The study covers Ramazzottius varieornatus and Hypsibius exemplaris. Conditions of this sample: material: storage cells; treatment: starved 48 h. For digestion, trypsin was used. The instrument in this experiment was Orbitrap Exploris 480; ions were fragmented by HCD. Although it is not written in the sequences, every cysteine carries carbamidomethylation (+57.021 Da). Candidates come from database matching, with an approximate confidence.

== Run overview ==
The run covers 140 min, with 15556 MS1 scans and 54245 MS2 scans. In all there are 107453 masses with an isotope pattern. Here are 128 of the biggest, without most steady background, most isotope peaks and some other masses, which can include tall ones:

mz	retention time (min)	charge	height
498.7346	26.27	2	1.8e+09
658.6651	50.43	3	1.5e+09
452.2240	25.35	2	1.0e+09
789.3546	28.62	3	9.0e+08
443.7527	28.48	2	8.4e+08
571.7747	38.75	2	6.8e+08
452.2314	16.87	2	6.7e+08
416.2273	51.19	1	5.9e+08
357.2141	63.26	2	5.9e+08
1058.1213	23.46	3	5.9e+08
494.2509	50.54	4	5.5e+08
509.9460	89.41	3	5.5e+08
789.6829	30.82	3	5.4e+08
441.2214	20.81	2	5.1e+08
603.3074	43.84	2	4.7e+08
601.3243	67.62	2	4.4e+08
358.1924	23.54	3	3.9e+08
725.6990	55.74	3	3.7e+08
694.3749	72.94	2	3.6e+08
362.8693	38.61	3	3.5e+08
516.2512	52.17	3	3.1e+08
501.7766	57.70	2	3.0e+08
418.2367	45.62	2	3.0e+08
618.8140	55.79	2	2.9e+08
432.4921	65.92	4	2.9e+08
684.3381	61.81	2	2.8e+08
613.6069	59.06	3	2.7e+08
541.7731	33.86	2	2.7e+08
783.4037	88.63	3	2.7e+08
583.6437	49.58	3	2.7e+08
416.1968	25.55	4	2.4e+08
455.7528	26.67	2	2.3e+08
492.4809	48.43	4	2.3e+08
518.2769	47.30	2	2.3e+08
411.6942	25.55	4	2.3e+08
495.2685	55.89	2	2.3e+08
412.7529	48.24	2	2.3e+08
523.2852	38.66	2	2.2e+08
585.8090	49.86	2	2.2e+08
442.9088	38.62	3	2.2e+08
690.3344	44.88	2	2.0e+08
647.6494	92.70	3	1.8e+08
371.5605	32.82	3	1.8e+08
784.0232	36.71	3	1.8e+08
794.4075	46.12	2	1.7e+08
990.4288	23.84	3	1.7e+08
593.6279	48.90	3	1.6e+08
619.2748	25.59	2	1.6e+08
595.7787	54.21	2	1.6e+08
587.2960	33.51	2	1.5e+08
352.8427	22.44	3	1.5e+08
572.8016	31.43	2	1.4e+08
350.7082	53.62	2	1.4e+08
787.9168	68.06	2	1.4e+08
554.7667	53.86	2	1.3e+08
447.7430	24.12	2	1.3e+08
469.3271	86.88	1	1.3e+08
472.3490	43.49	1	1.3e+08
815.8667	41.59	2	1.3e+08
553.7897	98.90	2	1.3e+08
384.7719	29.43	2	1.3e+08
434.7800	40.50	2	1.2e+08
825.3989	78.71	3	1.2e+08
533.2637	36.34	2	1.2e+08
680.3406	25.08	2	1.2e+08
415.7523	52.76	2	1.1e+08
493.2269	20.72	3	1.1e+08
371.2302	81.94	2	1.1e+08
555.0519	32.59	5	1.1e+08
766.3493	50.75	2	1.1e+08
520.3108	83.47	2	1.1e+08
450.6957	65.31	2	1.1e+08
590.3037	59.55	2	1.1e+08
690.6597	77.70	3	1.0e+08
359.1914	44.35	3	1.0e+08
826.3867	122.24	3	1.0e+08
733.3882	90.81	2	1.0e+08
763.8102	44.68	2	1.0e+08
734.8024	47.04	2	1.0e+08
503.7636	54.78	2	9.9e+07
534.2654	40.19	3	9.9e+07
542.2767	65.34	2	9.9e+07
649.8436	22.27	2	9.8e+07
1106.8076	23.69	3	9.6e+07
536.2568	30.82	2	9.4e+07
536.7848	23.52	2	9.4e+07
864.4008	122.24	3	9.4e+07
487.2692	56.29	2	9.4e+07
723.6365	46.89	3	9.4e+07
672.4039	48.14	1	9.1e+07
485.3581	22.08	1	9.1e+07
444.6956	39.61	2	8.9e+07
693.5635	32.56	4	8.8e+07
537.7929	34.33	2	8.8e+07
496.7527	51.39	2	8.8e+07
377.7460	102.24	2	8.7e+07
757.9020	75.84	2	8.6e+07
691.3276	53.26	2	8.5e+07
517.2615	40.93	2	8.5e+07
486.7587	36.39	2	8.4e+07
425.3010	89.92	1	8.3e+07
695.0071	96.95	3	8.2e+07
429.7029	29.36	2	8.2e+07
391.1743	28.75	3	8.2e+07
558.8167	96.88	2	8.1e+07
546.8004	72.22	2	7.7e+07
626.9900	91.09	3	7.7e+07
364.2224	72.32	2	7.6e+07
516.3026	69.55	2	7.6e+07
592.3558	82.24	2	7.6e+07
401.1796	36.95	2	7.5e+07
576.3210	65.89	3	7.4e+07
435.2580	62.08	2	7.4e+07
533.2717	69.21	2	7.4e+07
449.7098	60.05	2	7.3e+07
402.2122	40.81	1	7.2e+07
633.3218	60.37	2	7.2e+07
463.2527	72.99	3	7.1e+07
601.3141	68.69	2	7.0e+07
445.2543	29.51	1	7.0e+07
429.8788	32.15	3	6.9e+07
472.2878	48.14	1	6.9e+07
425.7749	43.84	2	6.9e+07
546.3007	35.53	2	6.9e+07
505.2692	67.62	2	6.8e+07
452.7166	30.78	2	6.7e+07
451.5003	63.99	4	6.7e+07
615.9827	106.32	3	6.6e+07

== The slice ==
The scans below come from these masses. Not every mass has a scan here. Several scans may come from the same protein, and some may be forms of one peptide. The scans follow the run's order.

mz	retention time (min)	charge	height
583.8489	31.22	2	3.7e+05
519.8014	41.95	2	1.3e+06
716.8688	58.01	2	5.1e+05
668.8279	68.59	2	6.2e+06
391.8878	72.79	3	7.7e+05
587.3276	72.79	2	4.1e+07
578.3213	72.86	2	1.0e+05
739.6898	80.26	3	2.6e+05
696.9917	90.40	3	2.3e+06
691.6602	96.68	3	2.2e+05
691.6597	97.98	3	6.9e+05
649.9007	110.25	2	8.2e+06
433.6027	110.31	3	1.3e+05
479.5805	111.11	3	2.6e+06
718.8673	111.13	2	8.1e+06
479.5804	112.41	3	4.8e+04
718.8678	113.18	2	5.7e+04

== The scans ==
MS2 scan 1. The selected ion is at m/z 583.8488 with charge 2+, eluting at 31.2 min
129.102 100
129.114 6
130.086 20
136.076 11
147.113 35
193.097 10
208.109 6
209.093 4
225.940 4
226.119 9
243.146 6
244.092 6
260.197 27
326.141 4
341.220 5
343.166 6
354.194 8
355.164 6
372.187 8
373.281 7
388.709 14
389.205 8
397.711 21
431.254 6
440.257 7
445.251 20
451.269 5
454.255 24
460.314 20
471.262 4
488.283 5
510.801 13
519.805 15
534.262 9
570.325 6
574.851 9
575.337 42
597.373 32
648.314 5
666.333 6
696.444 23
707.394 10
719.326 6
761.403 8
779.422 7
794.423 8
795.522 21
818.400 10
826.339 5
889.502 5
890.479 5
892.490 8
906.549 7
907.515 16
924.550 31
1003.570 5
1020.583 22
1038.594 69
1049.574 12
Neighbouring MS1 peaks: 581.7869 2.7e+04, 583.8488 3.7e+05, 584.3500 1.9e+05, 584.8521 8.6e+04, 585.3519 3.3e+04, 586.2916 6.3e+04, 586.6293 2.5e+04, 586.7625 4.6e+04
Assignment: KNEVVHSLLK 0.99
Protein: Vitellogenin domain-containing protein (RvY_01091-1, A0A1D1UL60)
Fragment matches: 129.102 [y1-H2O]; 130.086 [y1-NH3]; 147.113 [y1]; 226.119 [b2-NH3]; 243.146 [b2]; 244.092 [int(NE)]; 260.197 [y2]; 354.194 [b6 2+]; 355.164 [b3-NH3]; 372.187 [b3]; 373.281 [y3]; 388.709 [b7-H2O 2+]; 389.205 [b7-NH3 2+]; 397.711 [b7 2+]; 445.251 [b8-H2O 2+]; 451.269 [int(HSLL)]; 454.255 [b8 2+]; 460.314 [y4]; 471.262 [b4]; 510.801 [b9 2+]; 519.805 [y9 2+]; 570.325 [b5]; 574.851 [precursor-H2O 2+]; 575.337 [precursor-NH3 2+]; 597.373 [y5]; 696.444 [y6]; 707.394 [b6]; 794.423 [b7]; 795.522 [y7]; 889.502 [b8-H2O]; 890.479 [b8-NH3]; 906.549 [y8-H2O]; 907.515 [b8]; 924.550 [y8]; 1003.570 [b9-NH3]; 1020.583 [b9]; 1038.594 [y9]

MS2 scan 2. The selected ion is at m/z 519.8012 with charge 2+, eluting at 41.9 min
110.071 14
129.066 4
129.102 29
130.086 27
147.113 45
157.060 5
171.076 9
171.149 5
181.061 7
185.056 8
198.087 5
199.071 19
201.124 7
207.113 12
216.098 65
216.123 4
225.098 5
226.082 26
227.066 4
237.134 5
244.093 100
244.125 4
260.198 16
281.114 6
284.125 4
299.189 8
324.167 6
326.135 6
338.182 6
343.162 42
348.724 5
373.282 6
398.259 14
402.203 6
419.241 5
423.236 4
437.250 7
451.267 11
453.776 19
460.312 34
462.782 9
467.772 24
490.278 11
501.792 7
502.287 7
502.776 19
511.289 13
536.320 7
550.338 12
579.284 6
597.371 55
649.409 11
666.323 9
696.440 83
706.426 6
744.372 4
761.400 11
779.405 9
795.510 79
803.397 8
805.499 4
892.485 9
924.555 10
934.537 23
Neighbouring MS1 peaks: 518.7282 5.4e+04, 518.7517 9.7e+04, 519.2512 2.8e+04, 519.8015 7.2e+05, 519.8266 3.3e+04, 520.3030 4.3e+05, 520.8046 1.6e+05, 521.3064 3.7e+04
Against scan 1, the neutral mass is about 128.10 Da lighter. Shared peaks include scan 1's y1, y2, y3, y4, y5, y6, y7 and y8. Moved by the same mass: that scan's b3 to 244.093 (b2 here), b4 to 343.162 (b3 here), b7 to 666.323 (b6 here), b8 to 779.405 (b7 here), b9 to 892.485 (b8 here).
Assignment: NEVVHSLLK 0.99
Protein: Vitellogenin domain-containing protein (RvY_01091-1, A0A1D1UL60)
Fragment matches: 110.071 [Imm-H]; 129.102 [y1-H2O]; 130.086 [y1-NH3]; 147.113 [y1]; 201.124 [int(SL)]; 216.098 [a2]; 225.098 [int(HS)]; 226.082 [b2-H2O]; 227.066 [b2-NH3]; 237.134 [int(VH)]; 244.093 [b2]; 260.198 [y2]; 299.189 [y5 2+]; 324.167 [int(VHS)]; 326.135 [b3-NH3]; 338.182 [int(HSL)]; 343.162 [b3]; 348.724 [y6 2+]; 373.282 [y3]; 398.259 [y7 2+]; 423.236 [int(VVHS)]; 437.250 [int(VHSL)]; 451.267 [int(HSLL)]; 453.776 [y8-H2O 2+]; 460.312 [y4]; 462.782 [y8 2+]; 511.289 [precursor-NH3 2+]; 579.284 [b5]; 597.371 [y5]; 666.323 [b6]; 696.440 [y6]; 761.400 [b7-H2O]; 779.405 [b7]; 795.510 [y7]; 892.485 [b8]; 924.555 [y8]

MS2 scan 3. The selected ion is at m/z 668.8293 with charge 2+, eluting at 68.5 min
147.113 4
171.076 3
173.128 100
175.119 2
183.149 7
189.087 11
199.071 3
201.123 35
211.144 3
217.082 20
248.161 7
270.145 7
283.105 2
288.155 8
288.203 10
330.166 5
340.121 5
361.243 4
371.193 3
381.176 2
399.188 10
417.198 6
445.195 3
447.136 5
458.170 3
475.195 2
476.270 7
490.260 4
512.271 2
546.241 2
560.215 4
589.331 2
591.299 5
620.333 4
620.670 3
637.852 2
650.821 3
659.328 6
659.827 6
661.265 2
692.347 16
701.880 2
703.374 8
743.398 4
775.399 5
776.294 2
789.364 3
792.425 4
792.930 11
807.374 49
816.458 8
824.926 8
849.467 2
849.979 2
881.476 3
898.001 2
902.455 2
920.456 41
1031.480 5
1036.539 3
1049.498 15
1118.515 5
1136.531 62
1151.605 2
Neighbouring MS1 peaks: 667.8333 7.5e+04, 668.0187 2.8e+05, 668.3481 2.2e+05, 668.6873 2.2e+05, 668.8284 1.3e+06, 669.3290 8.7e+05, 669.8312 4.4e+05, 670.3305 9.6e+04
Assignment: SLSEIDTDDLTK 0.99
Protein: Vitellogenin domain-containing protein (RvY_01091-1, A0A1D1UL60)
Fragment matches: 147.113 [y1]; 173.128 [a2]; 189.087 [int(SE-CO)]; 199.071 [int(SE-H2O)]; 201.123 [b2]; 217.082 [int(SE)]; 248.161 [y2]; 270.145 [b3-H2O]; 288.155 [b3]; 330.166 [int(LSE)]; 361.243 [y3]; 399.188 [b4-H2O]; 417.198 [b4]; 445.195 [int(SEID)]; 447.136 [int(DTDD)]; 476.270 [y4]; 512.271 [b5-H2O]; 591.299 [y5]; 659.827 [precursor-H2O 2+]; 692.347 [y6]; 789.364 [y7-H2O]; 807.374 [y7]; 902.455 [y8-H2O]; 920.456 [y8]; 1031.480 [y9-H2O]; 1049.498 [y9]; 1118.515 [y10-H2O]; 1136.531 [y10]

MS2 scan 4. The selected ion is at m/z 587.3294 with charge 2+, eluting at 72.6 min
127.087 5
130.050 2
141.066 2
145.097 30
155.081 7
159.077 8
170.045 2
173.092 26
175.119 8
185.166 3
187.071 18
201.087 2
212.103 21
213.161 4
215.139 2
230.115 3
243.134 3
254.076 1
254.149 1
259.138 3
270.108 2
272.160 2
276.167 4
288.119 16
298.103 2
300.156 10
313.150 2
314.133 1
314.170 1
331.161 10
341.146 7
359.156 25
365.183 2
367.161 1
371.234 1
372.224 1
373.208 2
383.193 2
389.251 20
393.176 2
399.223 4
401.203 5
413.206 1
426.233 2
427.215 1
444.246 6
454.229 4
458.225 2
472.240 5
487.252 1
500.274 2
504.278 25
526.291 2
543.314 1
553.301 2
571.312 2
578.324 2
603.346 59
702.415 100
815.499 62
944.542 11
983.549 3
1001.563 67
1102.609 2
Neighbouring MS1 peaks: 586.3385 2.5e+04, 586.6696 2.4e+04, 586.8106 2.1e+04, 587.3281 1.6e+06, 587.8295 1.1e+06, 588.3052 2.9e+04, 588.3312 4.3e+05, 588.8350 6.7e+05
Assignment: ATGEIVVDLTR 0.99
Protein: Vitellogenin domain-containing protein (RvY_01091-1, A0A1D1UL60)
Fragment matches: 141.066 [int(TG-H2O)]; 145.097 [a2]; 155.081 [b2-H2O]; 159.077 [int(TG)]; 173.092 [b2]; 175.119 [y1]; 185.166 [int(IV-CO)]; 187.071 [int(GE)]; 212.103 [b3-H2O]; 213.161 [int(IV)]; 215.139 [int(LT)]; 230.115 [b3]; 243.134 [int(EI)]; 259.138 [y2-NH3]; 270.108 [int(TGE-H2O)]; 276.167 [y2]; 288.119 [int(TGE)]; 300.156 [int(GEI)]; 314.170 [int(VVD)]; 331.161 [a4]; 341.146 [b4-H2O]; 359.156 [b4]; 372.224 [y3-NH3]; 389.251 [y3]; 399.223 [int(GEIV)]; 401.203 [int(TGEI)]; 444.246 [a5]; 454.229 [b5-H2O]; 472.240 [b5]; 487.252 [y4-NH3]; 504.278 [y4]; 543.314 [a6]; 553.301 [b6-H2O]; 571.312 [b6]; 578.324 [precursor-H2O 2+]; 603.346 [y5]; 702.415 [y6]; 815.499 [y7]; 944.542 [y8]; 983.549 [y9-H2O]; 1001.563 [y9]; 1102.609 [y10]

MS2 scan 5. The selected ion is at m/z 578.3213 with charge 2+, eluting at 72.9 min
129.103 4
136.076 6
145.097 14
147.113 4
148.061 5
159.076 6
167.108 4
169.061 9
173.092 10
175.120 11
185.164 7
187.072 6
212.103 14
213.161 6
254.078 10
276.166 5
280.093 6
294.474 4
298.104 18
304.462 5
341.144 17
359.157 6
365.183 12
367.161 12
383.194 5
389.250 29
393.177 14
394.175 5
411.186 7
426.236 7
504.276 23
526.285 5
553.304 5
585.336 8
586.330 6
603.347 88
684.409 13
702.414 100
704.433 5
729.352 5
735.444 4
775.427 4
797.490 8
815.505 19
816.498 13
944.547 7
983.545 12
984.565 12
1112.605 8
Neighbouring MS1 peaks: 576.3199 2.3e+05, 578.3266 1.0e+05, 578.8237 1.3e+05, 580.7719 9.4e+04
Compared with scan 4, this peptide measures about 18.02 Da lighter. Recurring here: scan 4's b2, y1, y2, y3, y4, y5, y6 and y7. Moved by the same mass: scan 4's b4 to 341.144, b6 to 553.304, y9 to 983.545.
Assignment: ATGE(-h2o)IVVDLTR 0.70; or AT(-h2o)GEIVVDLTR 0.05; or anything else 0.25
Protein: Vitellogenin domain-containing protein (RvY_01091-1, A0A1D1UL60), if the peptide is right
Fragment matches under the best match: 145.097 [a2]; 159.076 [int(TG)]; 169.061 [int(GE(-h2o))]; 173.092 [b2]; 175.120 [y1]; 185.164 [int(IV-CO)]; 212.103 [b3-H2O]; 213.161 [int(IV)]; 276.166 [y2]; 341.144 [b4]; 383.194 [int(TGE(-h2o)I)]; 389.250 [y3]; 504.276 [y4]; 553.304 [b6]; 585.336 [y5-H2O]; 586.330 [y5-NH3]; 603.347 [y5]; 684.409 [y6-H2O]; 702.414 [y6]; 797.490 [y7-H2O]; 815.505 [y7]; 983.545 [y9]

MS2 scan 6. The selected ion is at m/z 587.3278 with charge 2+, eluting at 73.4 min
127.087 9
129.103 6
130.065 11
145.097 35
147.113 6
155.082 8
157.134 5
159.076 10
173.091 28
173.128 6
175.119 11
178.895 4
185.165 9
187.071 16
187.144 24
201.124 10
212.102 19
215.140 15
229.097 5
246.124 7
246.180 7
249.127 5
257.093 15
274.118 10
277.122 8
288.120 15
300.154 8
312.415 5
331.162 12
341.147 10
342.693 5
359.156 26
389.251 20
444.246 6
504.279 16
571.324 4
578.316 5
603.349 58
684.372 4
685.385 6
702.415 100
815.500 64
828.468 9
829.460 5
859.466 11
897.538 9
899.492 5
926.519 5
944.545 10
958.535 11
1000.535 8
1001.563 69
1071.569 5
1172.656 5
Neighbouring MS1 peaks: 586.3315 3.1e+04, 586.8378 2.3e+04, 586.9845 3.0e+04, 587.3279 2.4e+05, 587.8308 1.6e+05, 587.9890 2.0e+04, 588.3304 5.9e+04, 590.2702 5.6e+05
The same precursor as scan 4. Shared peaks include scan 4's y1, y3, y4, y5, y6, y7, y8 and y9.
Assignment: ATGEIVVDLTR 0.99
Protein: Vitellogenin domain-containing protein (RvY_01091-1, A0A1D1UL60)
Fragment matches: 145.097 [a2]; 155.082 [b2-H2O]; 159.076 [int(TG)]; 173.091 [b2]; 175.119 [y1]; 187.071 [int(GE)]; 187.144 [int(LT-CO)]; 212.102 [b3-H2O]; 215.140 [int(LT)]; 288.120 [int(TGE)]; 300.154 [int(GEI)]; 331.162 [a4]; 341.147 [b4-H2O]; 359.156 [b4]; 389.251 [y3]; 504.279 [y4]; 603.349 [y5]; 685.385 [y6-NH3]; 702.415 [y6]; 815.500 [y7]; 944.545 [y8]; 1001.563 [y9]

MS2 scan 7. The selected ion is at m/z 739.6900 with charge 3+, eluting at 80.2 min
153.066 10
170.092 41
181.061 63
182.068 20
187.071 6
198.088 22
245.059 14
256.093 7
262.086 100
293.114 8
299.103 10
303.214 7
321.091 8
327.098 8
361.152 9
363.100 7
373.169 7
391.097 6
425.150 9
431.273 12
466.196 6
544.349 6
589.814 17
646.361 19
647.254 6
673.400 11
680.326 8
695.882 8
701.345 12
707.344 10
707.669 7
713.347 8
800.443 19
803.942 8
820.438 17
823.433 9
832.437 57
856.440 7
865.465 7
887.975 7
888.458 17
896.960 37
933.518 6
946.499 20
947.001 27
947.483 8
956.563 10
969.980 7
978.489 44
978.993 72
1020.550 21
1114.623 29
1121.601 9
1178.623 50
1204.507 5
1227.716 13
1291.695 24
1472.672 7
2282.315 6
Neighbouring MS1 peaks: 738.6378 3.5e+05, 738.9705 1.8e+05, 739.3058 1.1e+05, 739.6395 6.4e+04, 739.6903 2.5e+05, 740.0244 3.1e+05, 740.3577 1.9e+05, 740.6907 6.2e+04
Assignment: NM(ox)YEGESVLGTSLM(ox)EIQRK 0.99
Protein: Vitellogenin domain-containing protein (RvY_01091-1, A0A1D1UL60)
Fragment matches: 187.071 [int(EG)]; 198.088 [b2-CH4SO]; 245.059 [b2-NH3]; 262.086 [b2]; 293.114 [int(YE)]; 303.214 [y2]; 361.152 [b3-CH4SO]; 373.169 [int(GESV)]; 425.150 [b3]; 431.273 [y3]; 589.814 [y10 2+]; 646.361 [y11 2+]; 673.400 [y5]; 800.443 [y15-CH4SO 2+]; 820.438 [y6]; 823.433 [y15-H2O 2+]; 832.437 [y15 2+]; 896.960 [y16 2+]; 933.518 [y7]; 969.980 [y17-NH3 2+]; 978.489 [y17 2+]; 978.993 [y17 2+ iso1]; 1020.550 [y8]; 1114.623 [y10-CH4SO]; 1121.601 [y9]; 1178.623 [y10]; 1291.695 [y11]

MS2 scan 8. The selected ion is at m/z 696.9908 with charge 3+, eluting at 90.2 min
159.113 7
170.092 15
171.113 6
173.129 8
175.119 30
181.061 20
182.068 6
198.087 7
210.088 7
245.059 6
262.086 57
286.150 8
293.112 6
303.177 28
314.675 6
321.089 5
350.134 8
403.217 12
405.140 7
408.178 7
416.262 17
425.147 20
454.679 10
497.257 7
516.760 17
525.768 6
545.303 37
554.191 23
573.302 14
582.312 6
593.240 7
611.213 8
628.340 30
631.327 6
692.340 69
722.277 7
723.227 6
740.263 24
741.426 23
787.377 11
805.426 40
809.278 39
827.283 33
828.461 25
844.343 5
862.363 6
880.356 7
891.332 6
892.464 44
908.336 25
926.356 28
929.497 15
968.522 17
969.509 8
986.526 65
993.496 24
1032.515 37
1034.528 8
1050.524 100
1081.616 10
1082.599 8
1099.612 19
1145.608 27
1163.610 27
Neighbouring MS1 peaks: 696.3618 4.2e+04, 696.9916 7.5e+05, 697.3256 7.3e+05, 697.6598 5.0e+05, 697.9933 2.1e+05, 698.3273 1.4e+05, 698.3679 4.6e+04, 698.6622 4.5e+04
Relative to scan 7, this peptide measures about 128.10 Da lighter. Shared peaks include that scan's b2 and b3. Moved by the same mass: that scan's y2 to 175.119 (y1 here), y3 to 303.177 (y2 here), y5 to 545.303 (y4 here), y6 to 692.340 (y5 here), y7 to 805.426 (y6 here).
Assignment: NM(ox)YEGESVLGTSLM(ox)EIQR 0.99
Protein: Vitellogenin domain-containing protein (RvY_01091-1, A0A1D1UL60)
Fragment matches: 171.113 [int(LG)]; 175.119 [y1]; 198.087 [b2-CH4SO]; 245.059 [b2-NH3]; 262.086 [b2]; 286.150 [y2-NH3]; 293.112 [int(YE)]; 303.177 [y2]; 350.134 [int(YEG)]; 403.217 [y6 2+]; 416.262 [y3]; 425.147 [b3]; 497.257 [y8 2+]; 516.760 [y9-H2O 2+]; 525.768 [y9 2+]; 545.303 [y4]; 554.191 [b4]; 573.302 [y10-H2O 2+]; 582.312 [y10 2+]; 611.213 [b5]; 628.340 [y5-CH4SO]; 692.340 [y5]; 723.227 [b6-NH3]; 740.263 [b6]; 741.426 [y6-CH4SO]; 805.426 [y6]; 809.278 [b7-H2O]; 827.283 [b7]; 828.461 [y7-CH4SO]; 862.363 [b8-CH4SO]; 892.464 [y7]; 908.336 [b8-H2O]; 926.356 [b8]; 986.526 [y9-CH4SO]; 993.496 [y8]; 1032.515 [y9-H2O]; 1050.524 [y9]; 1099.612 [y10-CH4SO]; 1145.608 [y10-H2O]; 1163.610 [y10]

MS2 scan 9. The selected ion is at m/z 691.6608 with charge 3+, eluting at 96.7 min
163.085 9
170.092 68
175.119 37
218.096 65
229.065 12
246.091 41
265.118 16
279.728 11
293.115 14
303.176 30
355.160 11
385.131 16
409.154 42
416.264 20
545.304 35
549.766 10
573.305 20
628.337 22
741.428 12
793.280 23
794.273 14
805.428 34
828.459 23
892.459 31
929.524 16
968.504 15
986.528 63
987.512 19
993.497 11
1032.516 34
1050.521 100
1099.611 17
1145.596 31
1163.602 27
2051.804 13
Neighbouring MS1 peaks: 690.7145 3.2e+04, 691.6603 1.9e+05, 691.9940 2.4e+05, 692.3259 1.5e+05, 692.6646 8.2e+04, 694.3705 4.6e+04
Relative to scan 8, the neutral mass is about 15.99 Da lighter. The peaks in common include that scan's y2, y3, y4, y6, y7, y8, y9 and y10. Moved by the same mass: scan 8's b2 to 246.091, b3 to 409.154.
Assignment: NMYEGESVLGTSLM(ox)EIQR 0.99
Protein: Vitellogenin domain-containing protein (RvY_01091-1, A0A1D1UL60)
Fragment matches: 175.119 [y1]; 218.096 [a2]; 229.065 [b2-NH3]; 246.091 [b2]; 265.118 [int(YE-CO)]; 293.115 [int(YE)]; 303.176 [y2]; 409.154 [b3]; 416.264 [y3]; 545.304 [y4]; 573.305 [y10-H2O 2+]; 628.337 [y5-CH4SO]; 741.428 [y6-CH4SO]; 793.280 [b7-H2O]; 794.273 [b7-NH3]; 805.428 [y6]; 828.459 [y7-CH4SO]; 892.459 [y7]; 986.528 [y9-CH4SO]; 993.497 [y8]; 1032.516 [y9-H2O]; 1050.521 [y9]; 1099.611 [y10-CH4SO]; 1145.596 [y10-H2O]; 1163.602 [y10]

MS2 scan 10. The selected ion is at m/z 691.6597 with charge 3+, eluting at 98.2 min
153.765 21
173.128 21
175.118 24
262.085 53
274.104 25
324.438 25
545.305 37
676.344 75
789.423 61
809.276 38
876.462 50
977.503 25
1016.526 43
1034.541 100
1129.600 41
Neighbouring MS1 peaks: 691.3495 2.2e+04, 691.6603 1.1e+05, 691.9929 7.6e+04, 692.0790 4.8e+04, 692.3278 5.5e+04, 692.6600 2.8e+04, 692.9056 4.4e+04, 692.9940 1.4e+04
Relative to scan 8, the neutral mass is about 15.99 Da lighter. Shared peaks include that scan's b2, y1 and y4. Moved by the same mass: that scan's y5 to 676.344, y6 to 789.423, y7 to 876.462, y8 to 977.503, y9 to 1034.541.
Assignment: NM(ox)YEGESVLGTSLMEIQR 0.90
Protein: Vitellogenin domain-containing protein (RvY_01091-1, A0A1D1UL60)
Fragment matches: 175.118 [y1]; 262.085 [b2]; 274.104 [int(GES)]; 545.305 [y4]; 676.344 [y5]; 789.423 [y6]; 809.276 [b7-H2O]; 876.462 [y7]; 977.503 [y8]; 1016.526 [y9-H2O]; 1034.541 [y9]; 1129.600 [y10-H2O]

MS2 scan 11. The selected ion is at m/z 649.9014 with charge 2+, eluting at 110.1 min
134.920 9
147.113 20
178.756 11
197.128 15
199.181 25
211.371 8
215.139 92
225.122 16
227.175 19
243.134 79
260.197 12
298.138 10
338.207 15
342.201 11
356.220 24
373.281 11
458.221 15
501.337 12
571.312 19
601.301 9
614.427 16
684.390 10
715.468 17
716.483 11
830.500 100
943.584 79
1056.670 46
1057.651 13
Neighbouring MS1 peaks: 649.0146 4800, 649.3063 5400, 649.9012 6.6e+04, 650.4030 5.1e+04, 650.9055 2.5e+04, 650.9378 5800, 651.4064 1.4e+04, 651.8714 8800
Assignment: ELLLDTIQIIK 0.99
Protein: Vitellogenin domain-containing protein (RvY_01091-1, A0A1D1UL60)
Fragment matches: 147.113 [y1]; 199.181 [int(LL-CO)]; 215.139 [a2]; 225.122 [b2-H2O]; 227.175 [int(LL)]; 243.134 [b2]; 260.197 [y2]; 338.207 [b3-H2O]; 342.201 [int(LLD)]; 356.220 [b3]; 373.281 [y3]; 501.337 [y4]; 614.427 [y5]; 715.468 [y6]; 830.500 [y7]; 943.584 [y8]; 1056.670 [y9]

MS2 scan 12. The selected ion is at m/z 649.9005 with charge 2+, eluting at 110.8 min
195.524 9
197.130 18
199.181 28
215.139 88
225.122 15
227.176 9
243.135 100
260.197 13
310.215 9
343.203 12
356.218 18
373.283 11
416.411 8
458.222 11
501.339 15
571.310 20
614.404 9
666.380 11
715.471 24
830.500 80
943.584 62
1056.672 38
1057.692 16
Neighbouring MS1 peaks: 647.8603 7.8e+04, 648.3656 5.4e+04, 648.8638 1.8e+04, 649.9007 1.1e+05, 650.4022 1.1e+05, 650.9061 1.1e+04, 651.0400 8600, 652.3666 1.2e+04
The same precursor as scan 11. Shared peaks include that scan's b3, y2, y3, y4, y6, y7, y8 and y9.
Assignment: ELLLDTIQIIK 0.99
Protein: Vitellogenin domain-containing protein (RvY_01091-1, A0A1D1UL60)
Fragment matches: 199.181 [int(LL-CO)]; 215.139 [a2]; 225.122 [b2-H2O]; 227.176 [int(LL)]; 243.135 [b2]; 260.197 [y2]; 356.218 [b3]; 373.283 [y3]; 458.222 [int(DTIQ)]; 501.339 [y4]; 715.471 [y6]; 830.500 [y7]; 943.584 [y8]; 1056.672 [y9]

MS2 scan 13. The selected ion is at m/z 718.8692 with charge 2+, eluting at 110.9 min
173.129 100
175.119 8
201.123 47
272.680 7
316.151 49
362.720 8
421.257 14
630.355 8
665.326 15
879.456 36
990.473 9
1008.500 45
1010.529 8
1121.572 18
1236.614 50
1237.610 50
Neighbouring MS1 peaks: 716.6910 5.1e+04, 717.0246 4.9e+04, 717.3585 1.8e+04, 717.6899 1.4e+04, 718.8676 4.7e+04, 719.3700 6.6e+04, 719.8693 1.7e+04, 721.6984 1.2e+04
Assignment: TVDIETIEDFVR 0.99
Protein: Vitellogenin domain-containing protein (RvY_01091-1, A0A1D1UL60)
Fragment matches: 173.129 [a2]; 175.119 [y1]; 201.123 [b2]; 316.151 [b3]; 421.257 [y3]; 665.326 [y5]; 879.456 [y7]; 1008.500 [y8]; 1236.614 [y10]; 1237.610 [y10 iso1]

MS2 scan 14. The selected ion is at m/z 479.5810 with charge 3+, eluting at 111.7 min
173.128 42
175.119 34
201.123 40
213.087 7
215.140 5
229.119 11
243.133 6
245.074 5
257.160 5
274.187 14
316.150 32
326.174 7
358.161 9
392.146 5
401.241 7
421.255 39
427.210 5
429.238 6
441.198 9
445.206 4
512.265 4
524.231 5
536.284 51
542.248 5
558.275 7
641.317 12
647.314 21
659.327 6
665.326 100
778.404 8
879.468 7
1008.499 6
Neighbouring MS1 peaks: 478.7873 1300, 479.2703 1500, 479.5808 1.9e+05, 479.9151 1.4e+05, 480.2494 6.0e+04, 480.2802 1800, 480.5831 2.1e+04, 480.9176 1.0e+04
The same neutral mass as scan 13, in a different charge state. Recurring here: scan 13's b2, b3, y1, y3, y5 and y8.
Assignment: TVDIETIEDFVR 0.99
Protein: Vitellogenin domain-containing protein (RvY_01091-1, A0A1D1UL60)
Fragment matches: 173.128 [a2]; 175.119 [y1]; 201.123 [b2]; 215.140 [int(TI)]; 229.119 [int(DI)]; 243.133 [int(IE)]; 257.160 [y2-NH3]; 274.187 [y2]; 316.150 [b3]; 358.161 [int(DIE)]; 392.146 [int(EDF)]; 401.241 [a4]; 421.255 [y3]; 429.238 [b4]; 536.284 [y4]; 558.275 [b5]; 641.317 [b6-H2O]; 647.314 [y5-H2O]; 659.327 [b6]; 665.326 [y5]; 778.404 [y6]; 1008.499 [y8]

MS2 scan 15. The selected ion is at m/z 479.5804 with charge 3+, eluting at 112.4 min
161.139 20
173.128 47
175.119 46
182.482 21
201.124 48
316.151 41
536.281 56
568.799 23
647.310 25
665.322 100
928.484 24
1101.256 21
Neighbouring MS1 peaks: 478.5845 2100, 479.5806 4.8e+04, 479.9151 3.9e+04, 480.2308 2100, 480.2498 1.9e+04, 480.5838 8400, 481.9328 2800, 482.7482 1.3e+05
Same precursor as scan 14. The peaks in common include that scan's b2, b3, y1, y4 and y5.
Assignment: TVDIETIEDFVR 0.90
Protein: Vitellogenin domain-containing protein (RvY_01091-1, A0A1D1UL60)
Fragment matches: 173.128 [a2]; 175.119 [y1]; 201.124 [b2]; 316.151 [b3]; 536.281 [y4]; 647.310 [y5-H2O]; 665.322 [y5]

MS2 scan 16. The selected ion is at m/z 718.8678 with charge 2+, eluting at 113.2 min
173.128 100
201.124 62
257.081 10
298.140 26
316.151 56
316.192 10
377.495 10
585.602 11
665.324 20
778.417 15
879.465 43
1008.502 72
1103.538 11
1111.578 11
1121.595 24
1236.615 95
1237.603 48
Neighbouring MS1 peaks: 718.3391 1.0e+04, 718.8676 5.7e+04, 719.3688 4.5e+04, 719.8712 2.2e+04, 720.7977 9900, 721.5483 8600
The same neutral mass as scan 14, at another charge, but 2 min later. Recurring here: scan 14's b2, b3, y5, y6 and y8.
Assignment: TVDIETIEDFVR 0.99
Protein: Vitellogenin domain-containing protein (RvY_01091-1, A0A1D1UL60)
Fragment matches: 173.128 [a2]; 201.124 [b2]; 298.140 [b3-H2O]; 316.151 [b3]; 665.324 [y5]; 778.417 [y6]; 879.465 [y7]; 1008.502 [y8]; 1121.595 [y9]; 1236.615 [y10]

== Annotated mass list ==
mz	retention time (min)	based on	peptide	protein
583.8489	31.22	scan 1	KNEVVHSLLK	Vitellogenin domain-containing protein (A0A1D1UL60)
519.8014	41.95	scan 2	NEVVHSLLK	Vitellogenin domain-containing protein (A0A1D1UL60)
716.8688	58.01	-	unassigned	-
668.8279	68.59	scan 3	SLSEIDTDDLTK	Vitellogenin domain-containing protein (A0A1D1UL60)
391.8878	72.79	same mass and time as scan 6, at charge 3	ATGEIVVDLTR	Vitellogenin domain-containing protein (A0A1D1UL60)
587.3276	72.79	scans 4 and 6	ATGEIVVDLTR	Vitellogenin domain-containing protein (A0A1D1UL60)
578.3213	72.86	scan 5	ATGE(-h2o)IVVDLTR (uncertain)	Vitellogenin domain-containing protein (A0A1D1UL60), if the peptide is right
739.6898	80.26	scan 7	NM(ox)YEGESVLGTSLM(ox)EIQRK	Vitellogenin domain-containing protein (A0A1D1UL60)
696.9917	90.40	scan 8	NM(ox)YEGESVLGTSLM(ox)EIQR	Vitellogenin domain-containing protein (A0A1D1UL60)
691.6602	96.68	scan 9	NMYEGESVLGTSLM(ox)EIQR	Vitellogenin domain-containing protein (A0A1D1UL60)
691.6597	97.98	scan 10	NM(ox)YEGESVLGTSLMEIQR	Vitellogenin domain-containing protein (A0A1D1UL60)
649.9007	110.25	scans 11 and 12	ELLLDTIQIIK	Vitellogenin domain-containing protein (A0A1D1UL60)
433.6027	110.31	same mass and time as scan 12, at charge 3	ELLLDTIQIIK	Vitellogenin domain-containing protein (A0A1D1UL60)
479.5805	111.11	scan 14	TVDIETIEDFVR	Vitellogenin domain-containing protein (A0A1D1UL60)
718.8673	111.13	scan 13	TVDIETIEDFVR	Vitellogenin domain-containing protein (A0A1D1UL60)
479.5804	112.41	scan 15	TVDIETIEDFVR	Vitellogenin domain-containing protein (A0A1D1UL60)
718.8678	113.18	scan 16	TVDIETIEDFVR	Vitellogenin domain-containing protein (A0A1D1UL60)

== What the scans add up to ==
- Scans 1, 2, 3, 4, 6, 7, 8, 9, 10, 11, 12, 13, 14, 15 and 16: 8 peptides of Vitellogenin domain-containing protein (RvY_01091-1, A0A1D1UL60). These scans cover residues 2414-2432, 2505-2527, 2535-2545 and 2550-2571 of its 3233 residues. Scan 5 may belong here too.